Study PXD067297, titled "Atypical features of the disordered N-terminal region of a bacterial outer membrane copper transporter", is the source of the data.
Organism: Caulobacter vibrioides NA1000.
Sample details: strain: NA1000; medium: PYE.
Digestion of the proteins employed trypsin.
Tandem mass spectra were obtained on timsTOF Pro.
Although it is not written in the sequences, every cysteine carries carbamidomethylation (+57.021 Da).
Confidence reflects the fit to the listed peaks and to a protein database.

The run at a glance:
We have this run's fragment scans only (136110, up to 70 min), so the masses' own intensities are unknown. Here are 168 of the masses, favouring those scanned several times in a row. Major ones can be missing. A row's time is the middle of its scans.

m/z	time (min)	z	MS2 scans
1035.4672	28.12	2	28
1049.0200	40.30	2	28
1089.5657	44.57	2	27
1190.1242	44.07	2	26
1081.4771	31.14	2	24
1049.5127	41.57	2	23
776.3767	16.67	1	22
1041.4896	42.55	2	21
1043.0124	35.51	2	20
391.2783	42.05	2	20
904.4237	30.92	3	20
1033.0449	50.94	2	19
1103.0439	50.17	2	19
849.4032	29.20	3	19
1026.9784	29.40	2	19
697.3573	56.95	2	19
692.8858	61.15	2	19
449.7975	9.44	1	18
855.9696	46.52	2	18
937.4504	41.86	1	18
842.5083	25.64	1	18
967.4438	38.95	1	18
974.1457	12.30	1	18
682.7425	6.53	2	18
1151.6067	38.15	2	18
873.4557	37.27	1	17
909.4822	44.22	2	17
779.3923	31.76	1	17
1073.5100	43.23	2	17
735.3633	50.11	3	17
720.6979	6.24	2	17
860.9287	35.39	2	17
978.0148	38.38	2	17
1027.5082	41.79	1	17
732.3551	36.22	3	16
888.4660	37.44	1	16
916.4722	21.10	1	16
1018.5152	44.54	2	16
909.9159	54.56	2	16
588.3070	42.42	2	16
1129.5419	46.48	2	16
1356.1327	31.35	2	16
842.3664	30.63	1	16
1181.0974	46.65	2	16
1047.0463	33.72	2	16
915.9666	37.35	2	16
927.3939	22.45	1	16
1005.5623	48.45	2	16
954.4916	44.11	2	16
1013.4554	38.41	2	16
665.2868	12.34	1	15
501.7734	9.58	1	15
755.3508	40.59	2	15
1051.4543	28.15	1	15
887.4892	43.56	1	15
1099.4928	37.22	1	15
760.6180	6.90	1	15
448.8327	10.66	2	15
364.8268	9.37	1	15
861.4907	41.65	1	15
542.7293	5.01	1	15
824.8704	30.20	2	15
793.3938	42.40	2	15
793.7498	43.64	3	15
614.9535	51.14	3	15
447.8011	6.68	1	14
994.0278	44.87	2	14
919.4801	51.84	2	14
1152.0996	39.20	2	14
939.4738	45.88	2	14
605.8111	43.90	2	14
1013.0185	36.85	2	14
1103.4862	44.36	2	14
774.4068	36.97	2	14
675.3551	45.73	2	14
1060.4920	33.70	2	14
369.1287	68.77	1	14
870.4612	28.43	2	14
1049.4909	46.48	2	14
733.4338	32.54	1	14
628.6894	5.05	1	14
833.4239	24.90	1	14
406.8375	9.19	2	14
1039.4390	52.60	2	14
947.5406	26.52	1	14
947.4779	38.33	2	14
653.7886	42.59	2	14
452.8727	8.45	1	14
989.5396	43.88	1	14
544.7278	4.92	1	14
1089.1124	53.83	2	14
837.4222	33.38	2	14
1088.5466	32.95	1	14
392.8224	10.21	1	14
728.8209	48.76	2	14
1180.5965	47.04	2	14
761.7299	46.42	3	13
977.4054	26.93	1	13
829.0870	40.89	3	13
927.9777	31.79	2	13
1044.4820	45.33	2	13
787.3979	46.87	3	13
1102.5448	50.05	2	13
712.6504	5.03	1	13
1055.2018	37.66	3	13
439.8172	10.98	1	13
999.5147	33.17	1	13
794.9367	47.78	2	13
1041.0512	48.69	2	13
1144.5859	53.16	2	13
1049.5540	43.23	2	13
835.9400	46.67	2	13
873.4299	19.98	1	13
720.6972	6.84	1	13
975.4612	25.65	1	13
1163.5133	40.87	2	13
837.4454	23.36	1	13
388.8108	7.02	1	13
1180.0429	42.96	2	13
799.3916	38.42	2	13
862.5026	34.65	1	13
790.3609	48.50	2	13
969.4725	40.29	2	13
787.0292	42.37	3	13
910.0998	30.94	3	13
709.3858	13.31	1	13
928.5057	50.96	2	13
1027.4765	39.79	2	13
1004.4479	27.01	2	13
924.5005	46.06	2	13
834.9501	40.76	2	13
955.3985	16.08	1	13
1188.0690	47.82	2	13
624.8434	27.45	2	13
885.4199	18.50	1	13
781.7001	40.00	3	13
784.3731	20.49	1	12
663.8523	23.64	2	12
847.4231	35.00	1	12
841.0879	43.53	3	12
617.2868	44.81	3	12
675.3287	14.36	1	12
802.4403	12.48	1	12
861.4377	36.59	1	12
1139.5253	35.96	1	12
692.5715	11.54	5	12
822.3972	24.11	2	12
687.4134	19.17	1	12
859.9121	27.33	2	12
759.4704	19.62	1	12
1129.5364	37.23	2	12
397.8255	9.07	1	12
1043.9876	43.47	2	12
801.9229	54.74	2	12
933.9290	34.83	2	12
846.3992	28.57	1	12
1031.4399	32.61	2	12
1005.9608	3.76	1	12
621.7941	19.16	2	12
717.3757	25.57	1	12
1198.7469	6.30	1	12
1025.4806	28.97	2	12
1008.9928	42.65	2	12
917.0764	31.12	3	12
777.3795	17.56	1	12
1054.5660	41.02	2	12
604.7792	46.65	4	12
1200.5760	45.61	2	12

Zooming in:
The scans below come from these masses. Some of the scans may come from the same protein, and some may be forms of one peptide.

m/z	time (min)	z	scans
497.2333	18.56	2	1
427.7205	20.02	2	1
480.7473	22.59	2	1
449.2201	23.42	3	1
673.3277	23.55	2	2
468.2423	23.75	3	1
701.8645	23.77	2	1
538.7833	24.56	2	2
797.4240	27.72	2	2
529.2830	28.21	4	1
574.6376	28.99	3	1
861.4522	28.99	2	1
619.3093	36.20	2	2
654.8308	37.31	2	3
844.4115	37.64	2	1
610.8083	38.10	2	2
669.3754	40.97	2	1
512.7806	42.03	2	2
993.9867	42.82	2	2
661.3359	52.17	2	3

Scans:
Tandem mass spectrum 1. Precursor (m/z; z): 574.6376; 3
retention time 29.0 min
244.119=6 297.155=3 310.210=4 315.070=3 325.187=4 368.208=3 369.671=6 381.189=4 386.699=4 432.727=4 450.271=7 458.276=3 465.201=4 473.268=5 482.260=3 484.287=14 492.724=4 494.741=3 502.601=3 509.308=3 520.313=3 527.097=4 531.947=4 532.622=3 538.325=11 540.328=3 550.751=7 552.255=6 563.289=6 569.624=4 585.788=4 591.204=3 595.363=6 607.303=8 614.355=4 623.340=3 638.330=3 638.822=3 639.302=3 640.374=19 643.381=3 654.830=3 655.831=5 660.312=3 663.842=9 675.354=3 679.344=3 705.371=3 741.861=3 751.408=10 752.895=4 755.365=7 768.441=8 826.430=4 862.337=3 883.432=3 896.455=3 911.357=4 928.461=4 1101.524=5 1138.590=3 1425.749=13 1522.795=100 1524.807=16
Assignment: AGAPVLLDGCQGVVHTK (prob. 99%)
Assigned peaks:
244.119=6[?] 297.155=3[b4] 310.210=4[int. PVL] 315.070=3[?] 325.187=4[int. GAPV] 368.208=3[?] 369.671=6[?] 381.189=4[?] 386.699=4[?] 432.727=4[?] 450.271=7[?] 458.276=3[?] 465.201=4[?] 473.268=5[?] 482.260=3[?] 484.287=14[y4] 492.724=4[?] 494.741=3[?] 502.601=3[?] 509.308=3[b6] 520.313=3[?] 527.097=4[?] 531.947=4[?] 532.622=3[?] 538.325=11[int. PVLLD] 540.328=3[?] 550.751=7[y10²⁺] 552.255=6[?] 563.289=6[?] 569.624=4[?] 585.788=4[?] 591.204=3[?] 595.363=6[?] 607.303=8[y11²⁺] 614.355=4[?] 623.340=3[y6-NH3] 638.330=3[?] 638.822=3[?] 639.302=3[?] 640.374=19[y6] 643.381=3[?] 654.830=3[y12-H2O²⁺] 655.831=5[?] 660.312=3[?] 663.842=9[y12²⁺] 675.354=3[?] 679.344=3[?] 705.371=3[?] 741.861=3[?] 751.408=10[y7-NH3] 752.895=4[y14-H2O²⁺] 755.365=7[?] 768.441=8[y7] 826.430=4[?] 862.337=3[?] 883.432=3[?] 896.455=3[?] 911.357=4[?] 928.461=4[y8] 1101.524=5[?] 1138.590=3[?] 1425.749=13[y13] 1522.795=100[y14] 1524.807=16[?]

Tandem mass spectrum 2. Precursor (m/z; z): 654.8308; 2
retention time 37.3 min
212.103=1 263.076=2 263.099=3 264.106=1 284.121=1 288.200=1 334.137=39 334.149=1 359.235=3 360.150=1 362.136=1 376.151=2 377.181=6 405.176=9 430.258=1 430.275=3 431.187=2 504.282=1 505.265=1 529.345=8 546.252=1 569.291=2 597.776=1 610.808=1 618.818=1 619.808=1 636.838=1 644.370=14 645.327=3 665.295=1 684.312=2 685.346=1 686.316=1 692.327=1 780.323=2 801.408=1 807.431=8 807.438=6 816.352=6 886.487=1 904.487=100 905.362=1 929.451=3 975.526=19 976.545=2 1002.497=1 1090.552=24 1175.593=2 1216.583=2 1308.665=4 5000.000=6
Assignment: AFDAPYDVAAIR (prob. 99%)
Assigned peaks:
212.103=1[?] 263.076=2[?] 263.099=3[?] 264.106=1[?] 284.121=1[?] 288.200=1[y2] 334.137=39[b3] 334.149=1[?] 359.235=3[y3] 360.150=1[?] 362.136=1[?] 376.151=2[int. PYD] 377.181=6[a4] 405.176=9[b4] 430.258=1[?] 430.275=3[y4] 431.187=2[?] 504.282=1[?] 505.265=1[?] 529.345=8[y5] 546.252=1[int. PYDVA] 569.291=2[?] 597.776=1[?] 610.808=1[y11-NH3²⁺] 618.818=1[?] 619.808=1[?] 636.838=1[?] 644.370=14[y6] 645.327=3[?] 665.295=1[b6] 684.312=2[?] 685.346=1[?] 686.316=1[?] 692.327=1[?] 780.323=2[b7] 801.408=1[?] 807.431=8[?] 807.438=6[y7] 816.352=6[?] 886.487=1[y8-H2O] 904.487=100[y8] 905.362=1[?] 929.451=3[?] 975.526=19[y9] 976.545=2[?] 1002.497=1[?] 1090.552=24[y10] 1175.593=2[?] 1216.583=2[?] 1308.665=4[precursor] 5000.000=6[?]

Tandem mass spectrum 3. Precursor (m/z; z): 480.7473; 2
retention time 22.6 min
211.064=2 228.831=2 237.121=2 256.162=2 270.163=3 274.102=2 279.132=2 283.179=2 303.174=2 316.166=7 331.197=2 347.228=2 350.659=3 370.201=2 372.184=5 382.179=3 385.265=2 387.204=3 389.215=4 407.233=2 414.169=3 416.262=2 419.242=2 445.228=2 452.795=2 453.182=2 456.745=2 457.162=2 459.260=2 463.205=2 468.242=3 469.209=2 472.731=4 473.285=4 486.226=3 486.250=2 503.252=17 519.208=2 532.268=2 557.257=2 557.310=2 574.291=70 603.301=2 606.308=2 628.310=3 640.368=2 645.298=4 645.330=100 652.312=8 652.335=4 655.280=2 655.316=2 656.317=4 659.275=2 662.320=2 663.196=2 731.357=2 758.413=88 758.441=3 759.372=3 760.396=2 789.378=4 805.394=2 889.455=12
Assignment: AMLAANVDR (prob. 99%)
Assigned peaks:
211.064=2[?] 228.831=2[?] 237.121=2[?] 256.162=2[?] 270.163=3[?] 274.102=2[?] 279.132=2[y5-NH3²⁺] 283.179=2[?] 303.174=2[?] 316.166=7[b3] 331.197=2[?] 347.228=2[?] 350.659=3[?] 370.201=2[?] 372.184=5[y3-NH3] 382.179=3[?] 385.265=2[?] 387.204=3[b4] 389.215=4[y3] 407.233=2[?] 414.169=3[?] 416.262=2[?] 419.242=2[?] 445.228=2[y8²⁺] 452.795=2[?] 453.182=2[?] 456.745=2[?] 457.162=2[?] 459.260=2[?] 463.205=2[?] 468.242=3[?] 469.209=2[?] 472.731=4[?] 473.285=4[?] 486.226=3[y4-NH3] 486.250=2[?] 503.252=17[y4] 519.208=2[?] 532.268=2[?] 557.257=2[y5-NH3] 557.310=2[?] 574.291=70[y5] 603.301=2[?] 606.308=2[?] 628.310=3[y6-NH3] 640.368=2[?] 645.298=4[?] 645.330=100[y6] 652.312=8[?] 652.335=4[?] 655.280=2[?] 655.316=2[?] 656.317=4[?] 659.275=2[?] 662.320=2[?] 663.196=2[?] 731.357=2[?] 758.413=88[y7] 758.441=3[?] 759.372=3[?] 760.396=2[?] 789.378=4[?] 805.394=2[?] 889.455=12[y8]

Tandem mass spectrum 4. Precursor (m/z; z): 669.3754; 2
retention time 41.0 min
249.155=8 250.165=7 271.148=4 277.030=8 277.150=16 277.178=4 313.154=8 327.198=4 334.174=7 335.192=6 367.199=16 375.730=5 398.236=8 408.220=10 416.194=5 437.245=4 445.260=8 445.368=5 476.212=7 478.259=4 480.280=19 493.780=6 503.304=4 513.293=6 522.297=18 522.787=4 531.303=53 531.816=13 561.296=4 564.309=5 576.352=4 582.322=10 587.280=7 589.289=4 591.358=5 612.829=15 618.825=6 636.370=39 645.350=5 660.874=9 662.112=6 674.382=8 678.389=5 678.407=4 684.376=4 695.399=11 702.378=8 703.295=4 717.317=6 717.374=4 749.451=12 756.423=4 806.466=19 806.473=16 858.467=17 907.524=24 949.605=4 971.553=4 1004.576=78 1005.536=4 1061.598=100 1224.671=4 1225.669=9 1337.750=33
Assignment: LYGPTGIGVLYGK (prob. 99%)
Assigned peaks:
249.155=8[a2] 250.165=7[?] 271.148=4[?] 277.030=8[?] 277.150=16[b2] 277.178=4[?] 313.154=8[?] 327.198=4[?] 334.174=7[b3] 335.192=6[?] 367.199=16[y3] 375.730=5[?] 398.236=8[?] 408.220=10[?] 416.194=5[?] 437.245=4[?] 445.260=8[y9-H2O²⁺] 445.368=5[?] 476.212=7[?] 478.259=4[?] 480.280=19[y4] 493.780=6[y10-H2O²⁺] 503.304=4[?] 513.293=6[?] 522.297=18[y11-H2O²⁺] 522.787=4[y11-NH3²⁺] 531.303=53[y11²⁺] 531.816=13[?] 561.296=4[?] 564.309=5[?] 576.352=4[?] 582.322=10[?] 587.280=7[?] 589.289=4[b6] 591.358=5[?] 612.829=15[y12²⁺] 618.825=6[?] 636.370=39[y6] 645.350=5[?] 660.874=9[?] 662.112=6[?] 674.382=8[a7] 678.389=5[?] 678.407=4[?] 684.376=4[b7-H2O] 695.399=11[?] 702.378=8[b7] 703.295=4[?] 717.317=6[?] 717.374=4[?] 749.451=12[y7] 756.423=4[?] 806.466=19[?] 806.473=16[y8] 858.467=17[b9] 907.524=24[y9] 949.605=4[?] 971.553=4[b10] 1004.576=78[y10] 1005.536=4[?] 1061.598=100[y11] 1224.671=4[y12] 1225.669=9[?] 1337.750=33[precursor]

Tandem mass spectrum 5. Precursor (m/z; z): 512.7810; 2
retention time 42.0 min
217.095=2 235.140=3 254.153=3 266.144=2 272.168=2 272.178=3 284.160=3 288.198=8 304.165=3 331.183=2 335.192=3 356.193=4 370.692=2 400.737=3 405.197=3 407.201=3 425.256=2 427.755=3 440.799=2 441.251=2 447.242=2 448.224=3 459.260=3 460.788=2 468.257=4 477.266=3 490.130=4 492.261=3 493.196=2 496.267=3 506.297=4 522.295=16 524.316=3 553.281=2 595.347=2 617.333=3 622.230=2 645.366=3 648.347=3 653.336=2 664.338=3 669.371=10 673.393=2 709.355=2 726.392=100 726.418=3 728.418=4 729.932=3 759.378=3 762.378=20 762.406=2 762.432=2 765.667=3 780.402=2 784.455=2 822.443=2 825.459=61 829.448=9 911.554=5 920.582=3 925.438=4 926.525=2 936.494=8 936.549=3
Assignment: AQVGFSFLR (prob. 99%)
Assigned peaks:
217.095=2[?] 235.140=3[?] 254.153=3[?] 266.144=2[?] 272.168=2[?] 272.178=3[?] 284.160=3[?] 288.198=8[y2] 304.165=3[int. VGF] 331.183=2[?] 335.192=3[y5²⁺] 356.193=4[b4] 370.692=2[?] 400.737=3[?] 405.197=3[?] 407.201=3[?] 425.256=2[?] 427.755=3[?] 440.799=2[?] 441.251=2[?] 447.242=2[?] 448.224=3[?] 459.260=3[?] 460.788=2[?] 468.257=4[y8-H2O²⁺] 477.266=3[y8²⁺] 490.130=4[?] 492.261=3[?] 493.196=2[?] 496.267=3[?] 506.297=4[?] 522.295=16[y4] 524.316=3[?] 553.281=2[?] 595.347=2[?] 617.333=3[?] 622.230=2[?] 645.366=3[?] 648.347=3[?] 653.336=2[?] 664.338=3[?] 669.371=10[y5] 673.393=2[?] 709.355=2[y6-NH3] 726.392=100[y6] 726.418=3[?] 728.418=4[?] 729.932=3[?] 759.378=3[?] 762.378=20[?] 762.406=2[?] 762.432=2[?] 765.667=3[?] 780.402=2[?] 784.455=2[?] 822.443=2[?] 825.459=61[y7] 829.448=9[?] 911.554=5[?] 920.582=3[?] 925.438=4[?] 926.525=2[?] 936.494=8[y8-NH3] 936.549=3[?]

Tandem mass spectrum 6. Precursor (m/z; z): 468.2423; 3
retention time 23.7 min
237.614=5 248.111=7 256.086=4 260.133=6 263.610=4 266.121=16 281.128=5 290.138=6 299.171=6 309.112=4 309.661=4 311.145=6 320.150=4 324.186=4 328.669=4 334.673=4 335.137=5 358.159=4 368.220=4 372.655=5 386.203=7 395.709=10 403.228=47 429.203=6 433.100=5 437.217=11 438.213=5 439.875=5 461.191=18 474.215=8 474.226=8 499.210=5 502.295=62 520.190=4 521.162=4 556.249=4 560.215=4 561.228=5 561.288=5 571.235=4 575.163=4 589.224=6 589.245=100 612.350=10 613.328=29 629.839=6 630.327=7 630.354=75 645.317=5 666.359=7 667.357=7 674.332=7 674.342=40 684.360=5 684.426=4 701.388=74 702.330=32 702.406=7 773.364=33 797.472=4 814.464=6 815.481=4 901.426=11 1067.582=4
Assignment: GAHAHDIAQVLDR (prob. 99%)
Assigned peaks:
237.614=5[b5²⁺] 248.111=7[b3-H2O] 256.086=4[?] 260.133=6[?] 263.610=4[?] 266.121=16[b3] 281.128=5[?] 290.138=6[?] 299.171=6[int. AQV] 309.112=4[?] 309.661=4[?] 311.145=6[?] 320.150=4[?] 324.186=4[?] 328.669=4[?] 334.673=4[?] 335.137=5[?] 358.159=4[?] 368.220=4[?] 372.655=5[?] 386.203=7[y3-NH3] 395.709=10[?] 403.228=47[y3] 429.203=6[?] 433.100=5[?] 437.217=11[?] 438.213=5[?] 439.875=5[?] 461.191=18[?] 474.215=8[?] 474.226=8[b5] 499.210=5[?] 502.295=62[y4] 520.190=4[?] 521.162=4[?] 556.249=4[?] 560.215=4[?] 561.228=5[?] 561.288=5[?] 571.235=4[b6-H2O] 575.163=4[?] 589.224=6[?] 589.245=100[b6] 612.350=10[y5-H2O] 613.328=29[y5-NH3] 629.839=6[?] 630.327=7[?] 630.354=75[y5] 645.317=5[?] 666.359=7[?] 667.357=7[?] 674.332=7[a7] 674.342=40[?] 684.360=5[y6-NH3] 684.426=4[?] 701.388=74[y6] 702.330=32[b7] 702.406=7[?] 773.364=33[b8] 797.472=4[?] 814.464=6[y7] 815.481=4[?] 901.426=11[b9] 1067.582=4[?]

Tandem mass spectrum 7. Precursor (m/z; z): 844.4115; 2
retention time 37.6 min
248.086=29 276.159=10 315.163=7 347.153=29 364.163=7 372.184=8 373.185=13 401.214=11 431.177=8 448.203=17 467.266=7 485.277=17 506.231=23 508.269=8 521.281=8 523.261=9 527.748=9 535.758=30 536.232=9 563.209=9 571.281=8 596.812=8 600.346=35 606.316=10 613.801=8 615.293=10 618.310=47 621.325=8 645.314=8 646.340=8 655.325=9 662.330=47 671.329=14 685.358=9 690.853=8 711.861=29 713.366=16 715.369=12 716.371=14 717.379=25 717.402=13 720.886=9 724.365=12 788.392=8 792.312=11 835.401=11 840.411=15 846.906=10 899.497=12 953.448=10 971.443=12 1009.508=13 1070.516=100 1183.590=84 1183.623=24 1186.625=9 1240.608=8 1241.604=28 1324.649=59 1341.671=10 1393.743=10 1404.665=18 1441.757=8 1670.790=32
Assignment: MVAVTHMSNVLGTVND (prob. 80%) / something else (prob. 20%)
Assigned peaks:
248.086=29[y2] 276.159=10[?] 315.163=7[int. TVN] 347.153=29[y3] 364.163=7[?] 372.184=8[int. GTVN] 373.185=13[?] 401.214=11[b4] 431.177=8[y4-NH3] 448.203=17[y4] 467.266=7[?] 485.277=17[?] 506.231=23[?] 508.269=8[?] 521.281=8[?] 523.261=9[?] 527.748=9[?] 535.758=30[b10²⁺] 536.232=9[?] 563.209=9[?] 571.281=8[?] 596.812=8[?] 600.346=35[?] 606.316=10[?] 613.801=8[?] 615.293=10[?] 618.310=47[y6] 621.325=8[b6-H2O] 645.314=8[?] 646.340=8[?] 655.325=9[?] 662.330=47[b13-H2O²⁺] 671.329=14[b13²⁺] 685.358=9[?] 690.853=8[?] 711.861=29[b14-H2O²⁺] 713.366=16[?] 715.369=12[?] 716.371=14[?] 717.379=25[y7] 717.402=13[?] 720.886=9[?] 724.365=12[?] 788.392=8[?] 792.312=11[?] 835.401=11[precursor-H2O²⁺] 840.411=15[?] 846.906=10[?] 899.497=12[?] 953.448=10[b9-H2O] 971.443=12[b9] 1009.508=13[?] 1070.516=100[b10] 1183.590=84[b11] 1183.623=24[?] 1186.625=9[?] 1240.608=8[b12] 1241.604=28[?] 1324.649=59[b13-NH3] 1341.671=10[b13] 1393.743=10[?] 1404.665=18[?] 1441.757=8[?] 1670.790=32[?]

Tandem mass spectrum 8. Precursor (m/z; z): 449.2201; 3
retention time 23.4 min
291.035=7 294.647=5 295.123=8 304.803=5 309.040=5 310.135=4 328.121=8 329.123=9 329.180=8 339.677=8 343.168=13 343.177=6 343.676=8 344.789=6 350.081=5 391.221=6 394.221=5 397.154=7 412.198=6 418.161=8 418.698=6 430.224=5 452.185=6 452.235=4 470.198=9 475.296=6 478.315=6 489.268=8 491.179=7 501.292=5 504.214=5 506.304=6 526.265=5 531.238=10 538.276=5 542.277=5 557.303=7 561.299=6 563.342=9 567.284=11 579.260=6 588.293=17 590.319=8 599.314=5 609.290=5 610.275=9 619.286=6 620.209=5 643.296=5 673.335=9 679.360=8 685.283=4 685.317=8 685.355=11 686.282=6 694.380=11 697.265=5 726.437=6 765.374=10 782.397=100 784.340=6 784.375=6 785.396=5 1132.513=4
Assignment: ITYADPPHRFE (prob. 50%) / something else (prob. 50%)
Assigned peaks:
291.035=7[?] 294.647=5[y4²⁺] 295.123=8[?] 304.803=5[?] 309.040=5[?] 310.135=4[?] 328.121=8[?] 329.123=9[?] 329.180=8[?] 339.677=8[?] 343.168=13[?] 343.177=6[y5²⁺] 343.676=8[?] 344.789=6[?] 350.081=5[?] 391.221=6[int. PHR] 394.221=5[?] 397.154=7[?] 412.198=6[?] 418.161=8[?] 418.698=6[?] 430.224=5[?] 452.185=6[?] 452.235=4[?] 470.198=9[?] 475.296=6[?] 478.315=6[?] 489.268=8[?] 491.179=7[?] 501.292=5[?] 504.214=5[?] 506.304=6[?] 526.265=5[b9²⁺] 531.238=10[?] 538.276=5[?] 542.277=5[?] 557.303=7[?] 561.299=6[?] 563.342=9[?] 567.284=11[?] 579.260=6[?] 588.293=17[y4] 590.319=8[?] 599.314=5[?] 609.290=5[?] 610.275=9[?] 619.286=6[?] 620.209=5[?] 643.296=5[b6-H2O] 673.335=9[precursor²⁺] 679.360=8[?] 685.283=4[?] 685.317=8[?] 685.355=11[y5] 686.282=6[?] 694.380=11[?] 697.265=5[?] 726.437=6[?] 765.374=10[y6-NH3] 782.397=100[y6] 784.340=6[?] 784.375=6[?] 785.396=5[?] 1132.513=4[?]

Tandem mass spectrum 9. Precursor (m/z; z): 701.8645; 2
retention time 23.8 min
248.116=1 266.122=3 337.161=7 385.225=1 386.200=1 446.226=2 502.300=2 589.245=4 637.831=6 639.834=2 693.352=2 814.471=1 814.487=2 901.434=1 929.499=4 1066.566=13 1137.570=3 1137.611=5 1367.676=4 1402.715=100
The same neutral mass as scan 6, in a different charge state and at about the same time. The peaks in common include scan 6's b3, b6, b9, y4 and y7.
Assignment: GAHAHDIAQVLDR (prob. 99%)
Assigned peaks:
248.116=1[b3-H2O] 266.122=3[b3] 337.161=7[b4] 385.225=1[y3-H2O] 386.200=1[y3-NH3] 446.226=2[?] 502.300=2[y4] 589.245=4[b6] 637.831=6[y11²⁺] 639.834=2[?] 693.352=2[precursor-NH3²⁺] 814.471=1[y7] 814.487=2[?] 901.434=1[b9] 929.499=4[y8] 1066.566=13[y9] 1137.570=3[?] 1137.611=5[y10] 1367.676=4[?] 1402.715=100[precursor]

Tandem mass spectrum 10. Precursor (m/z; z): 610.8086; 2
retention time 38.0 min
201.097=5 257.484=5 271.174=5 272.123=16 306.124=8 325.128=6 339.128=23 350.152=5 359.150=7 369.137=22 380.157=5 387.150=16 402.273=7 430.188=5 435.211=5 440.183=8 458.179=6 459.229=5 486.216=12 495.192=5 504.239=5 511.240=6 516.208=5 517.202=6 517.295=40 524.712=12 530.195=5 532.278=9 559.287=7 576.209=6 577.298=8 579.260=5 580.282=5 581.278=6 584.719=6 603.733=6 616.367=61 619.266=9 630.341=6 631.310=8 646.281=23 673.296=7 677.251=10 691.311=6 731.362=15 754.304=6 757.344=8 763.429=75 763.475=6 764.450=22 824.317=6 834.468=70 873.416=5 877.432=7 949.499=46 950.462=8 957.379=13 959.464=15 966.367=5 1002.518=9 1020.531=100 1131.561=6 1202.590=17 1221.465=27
Assignment: AEADAFVDALAK (prob. 99%)
Assigned peaks:
201.097=5[?] 257.484=5[?] 271.174=5[?] 272.123=16[b3] 306.124=8[?] 325.128=6[?] 339.128=23[?] 350.152=5[?] 359.150=7[?] 369.137=22[b4-H2O] 380.157=5[?] 387.150=16[b4] 402.273=7[y4] 430.188=5[?] 435.211=5[?] 440.183=8[b5-H2O] 458.179=6[?] 459.229=5[?] 486.216=12[?] 495.192=5[?] 504.239=5[?] 511.240=6[?] 516.208=5[?] 517.202=6[?] 517.295=40[y5] 524.712=12[?] 530.195=5[?] 532.278=9[?] 559.287=7[?] 576.209=6[?] 577.298=8[?] 579.260=5[?] 580.282=5[?] 581.278=6[?] 584.719=6[?] 603.733=6[?] 616.367=61[y6] 619.266=9[?] 630.341=6[?] 631.310=8[?] 646.281=23[?] 673.296=7[?] 677.251=10[?] 691.311=6[?] 731.362=15[?] 754.304=6[?] 757.344=8[?] 763.429=75[y7] 763.475=6[?] 764.450=22[?] 824.317=6[?] 834.468=70[y8] 873.416=5[?] 877.432=7[?] 949.499=46[y9] 950.462=8[?] 957.379=13[?] 959.464=15[?] 966.367=5[?] 1002.518=9[y10-H2O] 1020.531=100[y10] 1131.561=6[y11-H2O] 1202.590=17[?] 1221.465=27[?]

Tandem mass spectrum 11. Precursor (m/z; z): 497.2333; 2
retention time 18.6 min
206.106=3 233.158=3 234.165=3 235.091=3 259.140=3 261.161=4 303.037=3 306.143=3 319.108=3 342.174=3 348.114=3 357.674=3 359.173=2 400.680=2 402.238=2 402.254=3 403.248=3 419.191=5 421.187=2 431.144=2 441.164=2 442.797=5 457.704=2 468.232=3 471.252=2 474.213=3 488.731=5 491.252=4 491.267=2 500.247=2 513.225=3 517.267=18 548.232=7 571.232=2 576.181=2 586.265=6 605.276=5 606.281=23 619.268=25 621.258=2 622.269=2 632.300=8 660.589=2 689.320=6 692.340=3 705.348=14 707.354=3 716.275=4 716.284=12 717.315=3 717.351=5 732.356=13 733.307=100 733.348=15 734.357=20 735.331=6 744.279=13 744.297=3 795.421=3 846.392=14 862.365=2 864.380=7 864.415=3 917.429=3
Assignment: FINAERDE (prob. 99%)
Assigned peaks:
206.106=3[?] 233.158=3[?] 234.165=3[?] 235.091=3[?] 259.140=3[?] 261.161=4[b2] 303.037=3[?] 306.143=3[?] 319.108=3[?] 342.174=3[?] 348.114=3[?] 357.674=3[?] 359.173=2[?] 400.680=2[?] 402.238=2[?] 402.254=3[?] 403.248=3[?] 419.191=5[y3] 421.187=2[?] 431.144=2[?] 441.164=2[?] 442.797=5[?] 457.704=2[?] 468.232=3[?] 471.252=2[?] 474.213=3[?] 488.731=5[precursor-NH3²⁺] 491.252=4[?] 491.267=2[?] 500.247=2[?] 513.225=3[?] 517.267=18[?] 548.232=7[y4] 571.232=2[?] 576.181=2[?] 586.265=6[?] 605.276=5[?] 606.281=23[?] 619.268=25[y5] 621.258=2[?] 622.269=2[?] 632.300=8[?] 660.589=2[?] 689.320=6[?] 692.340=3[?] 705.348=14[?] 707.354=3[?] 716.275=4[?] 716.284=12[y6-NH3] 717.315=3[?] 717.351=5[?] 732.356=13[?] 733.307=100[y6] 733.348=15[?] 734.357=20[?] 735.331=6[?] 744.279=13[?] 744.297=3[?] 795.421=3[?] 846.392=14[y7] 862.365=2[?] 864.380=7[?] 864.415=3[?] 917.429=3[?]

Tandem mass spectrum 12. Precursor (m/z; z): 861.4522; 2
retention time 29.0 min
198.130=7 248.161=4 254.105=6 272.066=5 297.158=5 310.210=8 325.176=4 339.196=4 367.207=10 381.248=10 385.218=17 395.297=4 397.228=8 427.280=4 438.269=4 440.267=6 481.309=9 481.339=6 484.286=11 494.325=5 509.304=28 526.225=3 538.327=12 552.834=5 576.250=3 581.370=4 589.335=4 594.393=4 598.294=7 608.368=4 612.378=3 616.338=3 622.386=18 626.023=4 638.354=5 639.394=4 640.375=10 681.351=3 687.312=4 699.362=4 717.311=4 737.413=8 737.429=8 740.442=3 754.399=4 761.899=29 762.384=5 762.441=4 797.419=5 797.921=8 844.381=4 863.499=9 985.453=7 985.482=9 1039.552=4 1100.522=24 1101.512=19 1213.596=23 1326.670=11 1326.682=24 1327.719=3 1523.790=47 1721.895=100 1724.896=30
The same neutral mass as scan 1, at another charge and at about the same time. Recurring here: that scan's b4, b6, y4 and y6.
Assignment: AGAPVLLDGCQGVVHTK (prob. 99%)
Assigned peaks:
198.130=7[?] 248.161=4[y2] 254.105=6[?] 272.066=5[?] 297.158=5[b4] 310.210=8[int. PVL] 325.176=4[?] 339.196=4[?] 367.207=10[y3-H2O] 381.248=10[int. APVL] 385.218=17[y3] 395.297=4[?] 397.228=8[?] 427.280=4[?] 438.269=4[?] 440.267=6[?] 481.309=9[a6] 481.339=6[?] 484.286=11[y4] 494.325=5[?] 509.304=28[b6] 526.225=3[?] 538.327=12[?] 552.834=5[?] 576.250=3[?] 581.370=4[?] 589.335=4[?] 594.393=4[a7] 598.294=7[y11-H2O²⁺] 608.368=4[?] 612.378=3[?] 616.338=3[?] 622.386=18[b7] 626.023=4[?] 638.354=5[?] 639.394=4[?] 640.375=10[y6] 681.351=3[?] 687.312=4[?] 699.362=4[?] 717.311=4[?] 737.413=8[b8] 737.429=8[?] 740.442=3[?] 754.399=4[?] 761.899=29[y14²⁺] 762.384=5[?] 762.441=4[?] 797.419=5[y15²⁺] 797.921=8[y15²⁺ M+1] 844.381=4[?] 863.499=9[?] 985.453=7[?] 985.482=9[y9] 1039.552=4[?] 1100.522=24[y10] 1101.512=19[?] 1213.596=23[y11] 1326.670=11[?] 1326.682=24[y12] 1327.719=3[?] 1523.790=47[?] 1721.895=100[precursor] 1724.896=30[?]

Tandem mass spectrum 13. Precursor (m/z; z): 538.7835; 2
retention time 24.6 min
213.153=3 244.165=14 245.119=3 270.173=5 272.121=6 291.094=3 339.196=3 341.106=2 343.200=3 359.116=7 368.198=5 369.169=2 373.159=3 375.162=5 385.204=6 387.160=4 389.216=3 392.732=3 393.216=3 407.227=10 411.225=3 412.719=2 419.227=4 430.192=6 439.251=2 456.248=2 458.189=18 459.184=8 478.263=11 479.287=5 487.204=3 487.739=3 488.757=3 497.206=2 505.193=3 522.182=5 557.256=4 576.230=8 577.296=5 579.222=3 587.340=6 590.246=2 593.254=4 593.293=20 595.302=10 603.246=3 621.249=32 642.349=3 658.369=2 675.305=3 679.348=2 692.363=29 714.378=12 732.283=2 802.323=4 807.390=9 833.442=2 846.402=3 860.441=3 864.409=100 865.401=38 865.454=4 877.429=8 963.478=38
Assignment: LVGDVDAYPK (prob. 99%)
Assigned peaks:
213.153=3[?] 244.165=14[y2] 245.119=3[?] 270.173=5[?] 272.121=6[?] 291.094=3[?] 339.196=3[?] 341.106=2[?] 343.200=3[?] 359.116=7[?] 368.198=5[?] 369.169=2[?] 373.159=3[?] 375.162=5[?] 385.204=6[b4] 387.160=4[?] 389.216=3[y3-H2O] 392.732=3[?] 393.216=3[?] 407.227=10[y3] 411.225=3[?] 412.719=2[?] 419.227=4[?] 430.192=6[?] 439.251=2[?] 456.248=2[?] 458.189=18[?] 459.184=8[?] 478.263=11[y4] 479.287=5[?] 487.204=3[?] 487.739=3[?] 488.757=3[?] 497.206=2[?] 505.193=3[?] 522.182=5[?] 557.256=4[?] 576.230=8[?] 577.296=5[?] 579.222=3[?] 587.340=6[?] 590.246=2[?] 593.254=4[?] 593.293=20[y5] 595.302=10[?] 603.246=3[?] 621.249=32[?] 642.349=3[?] 658.369=2[?] 675.305=3[?] 679.348=2[?] 692.363=29[y6] 714.378=12[?] 732.283=2[?] 802.323=4[?] 807.390=9[y7] 833.442=2[?] 846.402=3[y8-H2O] 860.441=3[?] 864.409=100[y8] 865.401=38[?] 865.454=4[?] 877.429=8[?] 963.478=38[y9]

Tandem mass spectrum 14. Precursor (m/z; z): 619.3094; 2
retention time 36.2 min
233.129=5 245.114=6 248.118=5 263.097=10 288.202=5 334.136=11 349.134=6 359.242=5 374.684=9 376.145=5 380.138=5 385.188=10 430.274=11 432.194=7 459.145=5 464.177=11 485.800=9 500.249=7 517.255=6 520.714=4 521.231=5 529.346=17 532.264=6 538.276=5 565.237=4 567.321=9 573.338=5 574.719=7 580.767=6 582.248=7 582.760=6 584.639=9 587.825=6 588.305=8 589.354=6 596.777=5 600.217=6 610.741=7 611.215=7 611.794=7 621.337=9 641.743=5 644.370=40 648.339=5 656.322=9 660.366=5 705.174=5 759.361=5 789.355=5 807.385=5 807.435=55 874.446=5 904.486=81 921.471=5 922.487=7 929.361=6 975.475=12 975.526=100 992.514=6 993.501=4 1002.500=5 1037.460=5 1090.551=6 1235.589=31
Relative to scan 2, this peptide measures about 71.04 Da lighter. Shared peaks include scan 2's y3, y4, y5, y6, y7, y8, y9 and y10. Moved by the same mass: that scan's b4 to 334.136 (b3 here).
Assignment: FDAPYDVAAIR (prob. 99%)
Assigned peaks:
233.129=5[?] 245.114=6[?] 248.118=5[?] 263.097=10[?] 288.202=5[y2] 334.136=11[b3] 349.134=6[?] 359.242=5[y3] 374.684=9[?] 376.145=5[?] 380.138=5[?] 385.188=10[?] 430.274=11[y4] 432.194=7[?] 459.145=5[?] 464.177=11[?] 485.800=9[?] 500.249=7[?] 517.255=6[?] 520.714=4[?] 521.231=5[?] 529.346=17[y5] 532.264=6[?] 538.276=5[?] 565.237=4[?] 567.321=9[?] 573.338=5[?] 574.719=7[?] 580.767=6[?] 582.248=7[?] 582.760=6[?] 584.639=9[?] 587.825=6[?] 588.305=8[?] 589.354=6[?] 596.777=5[?] 600.217=6[?] 610.741=7[?] 611.215=7[?] 611.794=7[?] 621.337=9[?] 641.743=5[?] 644.370=40[y6] 648.339=5[?] 656.322=9[?] 660.366=5[?] 705.174=5[?] 759.361=5[?] 789.355=5[?] 807.385=5[?] 807.435=55[y7] 874.446=5[?] 904.486=81[y8] 921.471=5[?] 922.487=7[?] 929.361=6[?] 975.475=12[?] 975.526=100[y9] 992.514=6[?] 993.501=4[?] 1002.500=5[?] 1037.460=5[?] 1090.551=6[y10] 1235.589=31[?]

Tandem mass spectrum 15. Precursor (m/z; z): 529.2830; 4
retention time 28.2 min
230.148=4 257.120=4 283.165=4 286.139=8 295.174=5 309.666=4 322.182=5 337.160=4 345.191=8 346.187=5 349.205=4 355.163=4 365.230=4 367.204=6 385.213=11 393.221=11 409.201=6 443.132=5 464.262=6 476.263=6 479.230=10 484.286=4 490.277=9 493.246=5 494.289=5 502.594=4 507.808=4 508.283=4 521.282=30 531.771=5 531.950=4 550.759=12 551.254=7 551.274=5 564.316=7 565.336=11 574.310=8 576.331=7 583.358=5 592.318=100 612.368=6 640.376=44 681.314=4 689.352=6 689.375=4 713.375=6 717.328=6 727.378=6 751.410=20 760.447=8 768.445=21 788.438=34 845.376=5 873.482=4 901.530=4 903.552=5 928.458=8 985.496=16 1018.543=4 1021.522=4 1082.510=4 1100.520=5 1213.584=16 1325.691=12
Relative to scan 1, this peptide measures about 392.21 Da heavier. The peaks in common include that scan's y4, y6, y7, y8 and y10²⁺. Moved by the same mass: scan 1's b4 to 689.375 (b8 here), b6 to 901.530 (b10 here).
Assignment: LAHAAGAPVLLDGCQGVVHTK (prob. 99%)
Assigned peaks:
230.148=4[y2-H2O] 257.120=4[?] 283.165=4[?] 286.139=8[int. LDG] 295.174=5[?] 309.666=4[?] 322.182=5[b3] 337.160=4[int. HAAG] 345.191=8[b8²⁺] 346.187=5[?] 349.205=4[?] 355.163=4[?] 365.230=4[a4] 367.204=6[y3-H2O] 385.213=11[y3] 393.221=11[b4] 409.201=6[?] 443.132=5[?] 464.262=6[b5] 476.263=6[?] 479.230=10[?] 484.286=4[y4] 490.277=9[?] 493.246=5[y9²⁺] 494.289=5[?] 502.594=4[?] 507.808=4[b11²⁺] 508.283=4[y14³⁺] 521.282=30[b6] 531.771=5[?] 531.950=4[y15³⁺] 550.759=12[y10²⁺] 551.254=7[?] 551.274=5[?] 564.316=7[?] 565.336=11[y5-H2O] 574.310=8[b7-H2O] 576.331=7[?] 583.358=5[y5] 592.318=100[b7] 612.368=6[?] 640.376=44[y6] 681.314=4[?] 689.352=6[?] 689.375=4[b8] 713.375=6[y13²⁺] 717.328=6[?] 727.378=6[?] 751.410=20[y7-NH3] 760.447=8[a9] 768.445=21[y7] 788.438=34[b9] 845.376=5[?] 873.482=4[?] 901.530=4[b10] 903.552=5[?] 928.458=8[y8] 985.496=16[y9] 1018.543=4[?] 1021.522=4[?] 1082.510=4[y10-H2O] 1100.520=5[y10] 1213.584=16[y11] 1325.691=12[?]

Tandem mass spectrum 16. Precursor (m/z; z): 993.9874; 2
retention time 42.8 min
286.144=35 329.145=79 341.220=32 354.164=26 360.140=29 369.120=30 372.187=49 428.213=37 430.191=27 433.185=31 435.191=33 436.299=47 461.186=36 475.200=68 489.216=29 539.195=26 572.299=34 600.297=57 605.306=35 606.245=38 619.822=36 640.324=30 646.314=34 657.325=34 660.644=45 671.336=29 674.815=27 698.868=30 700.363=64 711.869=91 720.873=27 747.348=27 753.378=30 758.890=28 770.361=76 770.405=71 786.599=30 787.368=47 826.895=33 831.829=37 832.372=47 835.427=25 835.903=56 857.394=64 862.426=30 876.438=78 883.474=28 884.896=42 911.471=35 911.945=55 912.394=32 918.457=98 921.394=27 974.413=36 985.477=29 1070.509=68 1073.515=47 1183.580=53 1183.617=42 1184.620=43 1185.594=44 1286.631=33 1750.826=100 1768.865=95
Assignment: MVAVTHMSNVLGTVNDVAE (prob. 99%)
Assigned peaks:
286.144=35[?] 329.145=79[int. VND] 341.220=32[?] 354.164=26[?] 360.140=29[?] 369.120=30[?] 372.187=49[int. GTVN] 428.213=37[int. VNDV] 430.191=27[int. TVND] 433.185=31[y4] 435.191=33[?] 436.299=47[?] 461.186=36[?] 475.200=68[?] 489.216=29[?] 539.195=26[?] 572.299=34[?] 600.297=57[?] 605.306=35[?] 606.245=38[?] 619.822=36[?] 640.324=30[?] 646.314=34[y6] 657.325=34[?] 660.644=45[?] 671.336=29[b13²⁺] 674.815=27[?] 698.868=30[?] 700.363=64[?] 711.869=91[b14-H2O²⁺] 720.873=27[b14²⁺] 747.348=27[y7] 753.378=30[?] 758.890=28[?] 770.361=76[b7] 770.405=71[?] 786.599=30[?] 787.368=47[?] 826.895=33[b16-NH3²⁺] 831.829=37[?] 832.372=47[?] 835.427=25[?] 835.903=56[?] 857.394=64[b8] 862.426=30[?] 876.438=78[b17-NH3²⁺] 883.474=28[?] 884.896=42[?] 911.471=35[?] 911.945=55[b18-NH3²⁺] 912.394=32[?] 918.457=98[?] 921.394=27[?] 974.413=36[?] 985.477=29[precursor-NH3²⁺] 1070.509=68[b10] 1073.515=47[?] 1183.580=53[b11] 1183.617=42[?] 1184.620=43[?] 1185.594=44[?] 1286.631=33[?] 1750.826=100[?] 1768.865=95[b17]

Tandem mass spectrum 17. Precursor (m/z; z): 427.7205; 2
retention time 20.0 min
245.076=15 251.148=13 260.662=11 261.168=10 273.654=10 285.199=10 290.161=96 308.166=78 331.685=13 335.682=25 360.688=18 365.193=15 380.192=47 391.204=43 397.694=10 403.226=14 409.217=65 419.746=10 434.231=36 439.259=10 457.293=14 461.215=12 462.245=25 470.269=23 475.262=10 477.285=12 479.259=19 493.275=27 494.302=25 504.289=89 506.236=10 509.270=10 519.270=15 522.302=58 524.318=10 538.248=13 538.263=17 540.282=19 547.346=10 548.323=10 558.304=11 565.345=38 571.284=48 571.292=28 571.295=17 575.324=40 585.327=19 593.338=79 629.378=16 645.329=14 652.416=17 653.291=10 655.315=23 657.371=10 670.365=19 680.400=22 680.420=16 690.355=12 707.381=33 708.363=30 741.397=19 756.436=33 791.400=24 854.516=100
Assignment: GLHTLANE (prob. 98%)
Assigned peaks:
245.076=15[y2-NH3] 251.148=13[?] 260.662=11[?] 261.168=10[?] 273.654=10[?] 285.199=10[?] 290.161=96[b3-H2O] 308.166=78[?] 331.685=13[?] 335.682=25[?] 360.688=18[?] 365.193=15[?] 380.192=47[?] 391.204=43[b4-H2O] 397.694=10[?] 403.226=14[?] 409.217=65[b4] 419.746=10[?] 434.231=36[?] 439.259=10[?] 457.293=14[?] 461.215=12[?] 462.245=25[?] 470.269=23[?] 475.262=10[?] 477.285=12[?] 479.259=19[?] 493.275=27[?] 494.302=25[a5] 504.289=89[b5-H2O] 506.236=10[?] 509.270=10[?] 519.270=15[?] 522.302=58[b5] 524.318=10[?] 538.248=13[?] 538.263=17[?] 540.282=19[?] 547.346=10[?] 548.323=10[?] 558.304=11[?] 565.345=38[a6] 571.284=48[?] 571.292=28[?] 571.295=17[?] 575.324=40[b6-H2O] 585.327=19[?] 593.338=79[b6] 629.378=16[?] 645.329=14[?] 652.416=17[?] 653.291=10[?] 655.315=23[?] 657.371=10[?] 670.365=19[?] 680.400=22[?] 680.420=16[?] 690.355=12[b7-NH3] 707.381=33[b7] 708.363=30[?] 741.397=19[?] 756.436=33[?] 791.400=24[?] 854.516=100[?]

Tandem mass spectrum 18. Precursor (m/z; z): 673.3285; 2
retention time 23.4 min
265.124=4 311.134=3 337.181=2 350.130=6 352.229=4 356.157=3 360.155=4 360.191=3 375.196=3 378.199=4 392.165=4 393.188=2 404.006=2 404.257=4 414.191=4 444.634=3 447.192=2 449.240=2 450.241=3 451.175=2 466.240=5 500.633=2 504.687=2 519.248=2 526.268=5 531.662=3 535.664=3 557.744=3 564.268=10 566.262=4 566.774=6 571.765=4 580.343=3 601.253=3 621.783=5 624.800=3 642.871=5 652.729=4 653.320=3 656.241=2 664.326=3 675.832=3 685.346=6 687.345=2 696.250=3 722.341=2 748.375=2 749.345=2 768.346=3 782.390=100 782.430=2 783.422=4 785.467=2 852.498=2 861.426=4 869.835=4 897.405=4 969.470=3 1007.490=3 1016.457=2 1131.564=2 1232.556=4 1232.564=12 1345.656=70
Assignment: ITYADPPHRFE (prob. 99%)
Assigned peaks:
265.124=4[?] 311.134=3[?] 337.181=2[?] 350.130=6[int. YAD] 352.229=4[?] 356.157=3[?] 360.155=4[?] 360.191=3[b3-H2O] 375.196=3[?] 378.199=4[b3] 392.165=4[?] 393.188=2[?] 404.006=2[?] 404.257=4[?] 414.191=4[?] 444.634=3[?] 447.192=2[?] 449.240=2[b4] 450.241=3[?] 451.175=2[?] 466.240=5[?] 500.633=2[?] 504.687=2[?] 519.248=2[?] 526.268=5[b9²⁺] 531.662=3[?] 535.664=3[?] 557.744=3[y9-NH3²⁺] 564.268=10[b5] 566.262=4[y9²⁺] 566.774=6[?] 571.765=4[?] 580.343=3[?] 601.253=3[?] 621.783=5[?] 624.800=3[?] 642.871=5[?] 652.729=4[?] 653.320=3[?] 656.241=2[?] 664.326=3[precursor-H2O²⁺] 675.832=3[?] 685.346=6[y5] 687.345=2[?] 696.250=3[?] 722.341=2[?] 748.375=2[?] 749.345=2[?] 768.346=3[?] 782.390=100[y6] 782.430=2[?] 783.422=4[?] 785.467=2[?] 852.498=2[?] 861.426=4[?] 869.835=4[?] 897.405=4[y7] 969.470=3[?] 1007.490=3[?] 1016.457=2[?] 1131.564=2[?] 1232.556=4[?] 1232.564=12[y10] 1345.656=70[?]

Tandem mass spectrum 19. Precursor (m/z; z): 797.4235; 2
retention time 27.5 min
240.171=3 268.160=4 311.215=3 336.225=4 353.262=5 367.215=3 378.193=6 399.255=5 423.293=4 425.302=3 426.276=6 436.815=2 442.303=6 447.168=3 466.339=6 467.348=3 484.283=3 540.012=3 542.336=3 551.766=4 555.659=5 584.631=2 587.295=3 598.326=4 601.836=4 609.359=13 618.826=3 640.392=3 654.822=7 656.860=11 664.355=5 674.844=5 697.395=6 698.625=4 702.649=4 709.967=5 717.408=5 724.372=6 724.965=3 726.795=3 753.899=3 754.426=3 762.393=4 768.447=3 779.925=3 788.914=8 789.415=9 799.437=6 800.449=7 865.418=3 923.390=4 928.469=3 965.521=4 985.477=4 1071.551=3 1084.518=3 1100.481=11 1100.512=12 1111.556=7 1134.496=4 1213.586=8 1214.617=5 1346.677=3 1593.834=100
Against scan 12, this peptide measures about 128.06 Da lighter. Recurring here: that scan's y4, y9, y10 and y11. Shifted by that mass: that scan's b8 to 609.359 (b6 here).
Assignment: APVLLDGCQGVVHTK (prob. 99%)
Assigned peaks:
240.171=3[a3] 268.160=4[?] 311.215=3[?] 336.225=4[?] 353.262=5[?] 367.215=3[y3-H2O] 378.193=6[?] 399.255=5[?] 423.293=4[?] 425.302=3[?] 426.276=6[?] 436.815=2[?] 442.303=6[?] 447.168=3[?] 466.339=6[?] 467.348=3[?] 484.283=3[y4] 540.012=3[?] 542.336=3[?] 551.766=4[?] 555.659=5[?] 584.631=2[?] 587.295=3[?] 598.326=4[?] 601.836=4[?] 609.359=13[b6] 618.826=3[?] 640.392=3[?] 654.822=7[?] 656.860=11[?] 664.355=5[?] 674.844=5[?] 697.395=6[?] 698.625=4[?] 702.649=4[?] 709.967=5[?] 717.408=5[?] 724.372=6[b14²⁺] 724.965=3[?] 726.795=3[?] 753.899=3[?] 754.426=3[?] 762.393=4[?] 768.447=3[y7] 779.925=3[?] 788.914=8[precursor-NH3²⁺] 789.415=9[precursor-NH3²⁺ M+1] 799.437=6[?] 800.449=7[?] 865.418=3[?] 923.390=4[?] 928.469=3[y8] 965.521=4[?] 985.477=4[y9] 1071.551=3[?] 1084.518=3[?] 1100.481=11[?] 1100.512=12[y10] 1111.556=7[?] 1134.496=4[?] 1213.586=8[y11] 1214.617=5[?] 1346.677=3[b13] 1593.834=100[precursor]

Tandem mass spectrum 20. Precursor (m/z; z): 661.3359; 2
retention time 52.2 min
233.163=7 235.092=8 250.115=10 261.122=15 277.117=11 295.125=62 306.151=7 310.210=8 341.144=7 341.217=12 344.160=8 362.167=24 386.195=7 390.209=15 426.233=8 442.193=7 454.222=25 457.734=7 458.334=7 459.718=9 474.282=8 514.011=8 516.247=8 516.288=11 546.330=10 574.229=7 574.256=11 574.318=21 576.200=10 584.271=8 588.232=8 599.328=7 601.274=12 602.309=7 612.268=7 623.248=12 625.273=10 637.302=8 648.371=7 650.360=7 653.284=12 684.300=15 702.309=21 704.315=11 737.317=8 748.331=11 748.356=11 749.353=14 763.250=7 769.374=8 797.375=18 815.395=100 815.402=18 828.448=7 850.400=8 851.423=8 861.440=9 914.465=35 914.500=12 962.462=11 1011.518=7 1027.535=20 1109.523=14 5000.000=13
Assignment: VLPYTPDQLFE (prob. 99%)
Assigned peaks:
233.163=7[?] 235.092=8[?] 250.115=10[?] 261.122=15[?] 277.117=11[y2-H2O] 295.125=62[y2] 306.151=7[?] 310.210=8[b3] 341.144=7[int. PDQ] 341.217=12[?] 344.160=8[int. PYT-H2O] 362.167=24[int. PYT] 386.195=7[?] 390.209=15[y3-H2O] 426.233=8[?] 442.193=7[int. TPDQ] 454.222=25[int. PDQL] 457.734=7[?] 458.334=7[?] 459.718=9[?] 474.282=8[?] 514.011=8[?] 516.247=8[?] 516.288=11[?] 546.330=10[?] 574.229=7[?] 574.256=11[?] 574.318=21[b5] 576.200=10[?] 584.271=8[?] 588.232=8[?] 599.328=7[?] 601.274=12[?] 602.309=7[?] 612.268=7[?] 623.248=12[?] 625.273=10[?] 637.302=8[?] 648.371=7[?] 650.360=7[?] 653.284=12[?] 684.300=15[?] 702.309=21[?] 704.315=11[?] 737.317=8[?] 748.331=11[?] 748.356=11[y6] 749.353=14[?] 763.250=7[?] 769.374=8[?] 797.375=18[?] 815.395=100[?] 815.402=18[?] 828.448=7[?] 850.400=8[?] 851.423=8[?] 861.440=9[?] 914.465=35[b8] 914.500=12[?] 962.462=11[?] 1011.518=7[?] 1027.535=20[b9] 1109.523=14[y9] 5000.000=13[?]

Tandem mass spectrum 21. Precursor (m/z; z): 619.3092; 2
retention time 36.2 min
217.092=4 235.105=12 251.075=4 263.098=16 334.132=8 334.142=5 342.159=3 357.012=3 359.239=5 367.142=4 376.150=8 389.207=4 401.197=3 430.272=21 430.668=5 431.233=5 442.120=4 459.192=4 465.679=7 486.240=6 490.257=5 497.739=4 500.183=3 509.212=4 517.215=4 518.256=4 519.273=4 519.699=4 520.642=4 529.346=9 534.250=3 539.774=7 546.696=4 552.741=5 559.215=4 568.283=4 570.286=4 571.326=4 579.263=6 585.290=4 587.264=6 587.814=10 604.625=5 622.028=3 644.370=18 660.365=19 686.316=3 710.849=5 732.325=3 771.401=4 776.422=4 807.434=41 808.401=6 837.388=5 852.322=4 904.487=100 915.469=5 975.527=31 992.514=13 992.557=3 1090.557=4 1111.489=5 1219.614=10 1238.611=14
Same precursor as scan 14 and at about the same time. The peaks in common include that scan's y3, y4, y5, y6, y7, y8, y9 and y10.
Assignment: FDAPYDVAAIR (prob. 99%)
Assigned peaks:
217.092=4[?] 235.105=12[a2] 251.075=4[?] 263.098=16[b2] 334.132=8[?] 334.142=5[b3] 342.159=3[?] 357.012=3[?] 359.239=5[y3] 367.142=4[?] 376.150=8[int. PYD] 389.207=4[?] 401.197=3[?] 430.272=21[y4] 430.668=5[?] 431.233=5[?] 442.120=4[?] 459.192=4[?] 465.679=7[?] 486.240=6[?] 490.257=5[?] 497.739=4[?] 500.183=3[?] 509.212=4[?] 517.215=4[?] 518.256=4[?] 519.273=4[?] 519.699=4[?] 520.642=4[?] 529.346=9[y5] 534.250=3[?] 539.774=7[?] 546.696=4[?] 552.741=5[?] 559.215=4[?] 568.283=4[?] 570.286=4[?] 571.326=4[?] 579.263=6[?] 585.290=4[?] 587.264=6[?] 587.814=10[?] 604.625=5[?] 622.028=3[?] 644.370=18[y6] 660.365=19[?] 686.316=3[?] 710.849=5[?] 732.325=3[?] 771.401=4[?] 776.422=4[?] 807.434=41[y7] 808.401=6[?] 837.388=5[?] 852.322=4[?] 904.487=100[y8] 915.469=5[?] 975.527=31[y9] 992.514=13[?] 992.557=3[?] 1090.557=4[y10] 1111.489=5[?] 1219.614=10[?] 1238.611=14[?]

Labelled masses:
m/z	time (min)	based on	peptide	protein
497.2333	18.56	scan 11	FINAERDE	Cysteine desulfurase (A0A0H3CAQ0)
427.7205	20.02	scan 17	GLHTLANE	Cysteine desulfurase (A0A0H3CAQ0)
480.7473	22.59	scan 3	AMLAANVDR	Coenzyme Q-binding protein (A0A0H3C8V5)
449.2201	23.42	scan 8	ITYADPPHRFE (only a guess)	Cysteine desulfurase (A0A0H3CAQ0), if the peptide is right
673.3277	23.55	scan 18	ITYADPPHRFE	Cysteine desulfurase (A0A0H3CAQ0)
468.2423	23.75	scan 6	GAHAHDIAQVLDR	Cysteine desulfurase (A0A0H3CAQ0)
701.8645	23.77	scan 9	GAHAHDIAQVLDR	Cysteine desulfurase (A0A0H3CAQ0)
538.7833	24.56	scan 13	LVGDVDAYPK	Coenzyme Q-binding protein (A0A0H3C8V5)
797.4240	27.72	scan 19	APVLLDGCQGVVHTK	Cysteine desulfurase (A0A0H3CAQ0)
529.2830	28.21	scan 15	LAHAAGAPVLLDGCQGVVHTK	Cysteine desulfurase (A0A0H3CAQ0)
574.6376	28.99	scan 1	AGAPVLLDGCQGVVHTK	Cysteine desulfurase (A0A0H3CAQ0)
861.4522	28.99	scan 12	AGAPVLLDGCQGVVHTK	Cysteine desulfurase (A0A0H3CAQ0)
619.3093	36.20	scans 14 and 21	FDAPYDVAAIR	Cysteine desulfurase (A0A0H3CAQ0)
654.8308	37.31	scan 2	AFDAPYDVAAIR	Cysteine desulfurase (A0A0H3CAQ0)
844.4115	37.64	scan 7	MVAVTHMSNVLGTVND (uncertain)	Cysteine desulfurase (A0A0H3CAQ0), if the peptide is right
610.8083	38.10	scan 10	AEADAFVDALAK	Cysteine desulfurase (A0A0H3CAQ0)
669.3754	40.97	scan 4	LYGPTGIGVLYGK	Cysteine desulfurase (A0A0H3CAQ0)
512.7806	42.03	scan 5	AQVGFSFLR	Coenzyme Q-binding protein (A0A0H3C8V5)
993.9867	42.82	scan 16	MVAVTHMSNVLGTVNDVAE	Cysteine desulfurase (A0A0H3CAQ0)
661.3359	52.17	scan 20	VLPYTPDQLFE	Coenzyme Q-binding protein (A0A0H3C8V5)

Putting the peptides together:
- Scans 1, 2, 4, 6, 9, 10, 11, 12, 14, 15, 16, 17, 18, 19 and 21: 12 peptides of Cysteine desulfurase (CCNA_01936, A0A0H3CAQ0). These scans cover residues 2-13, 61-68, 83-90, 169-187, 191-211, 229-241, 266-276, 343-355 and 391-402 of its 408 residues. Scans 7 and 8 may belong here too.
- Scans 3, 5, 13 and 20: 4 peptides of Coenzyme Q-binding protein (CCNA_01810, A0A0H3C8V5). These scans cover residues 9-29, 55-63 and 121-129 of its 148 residues.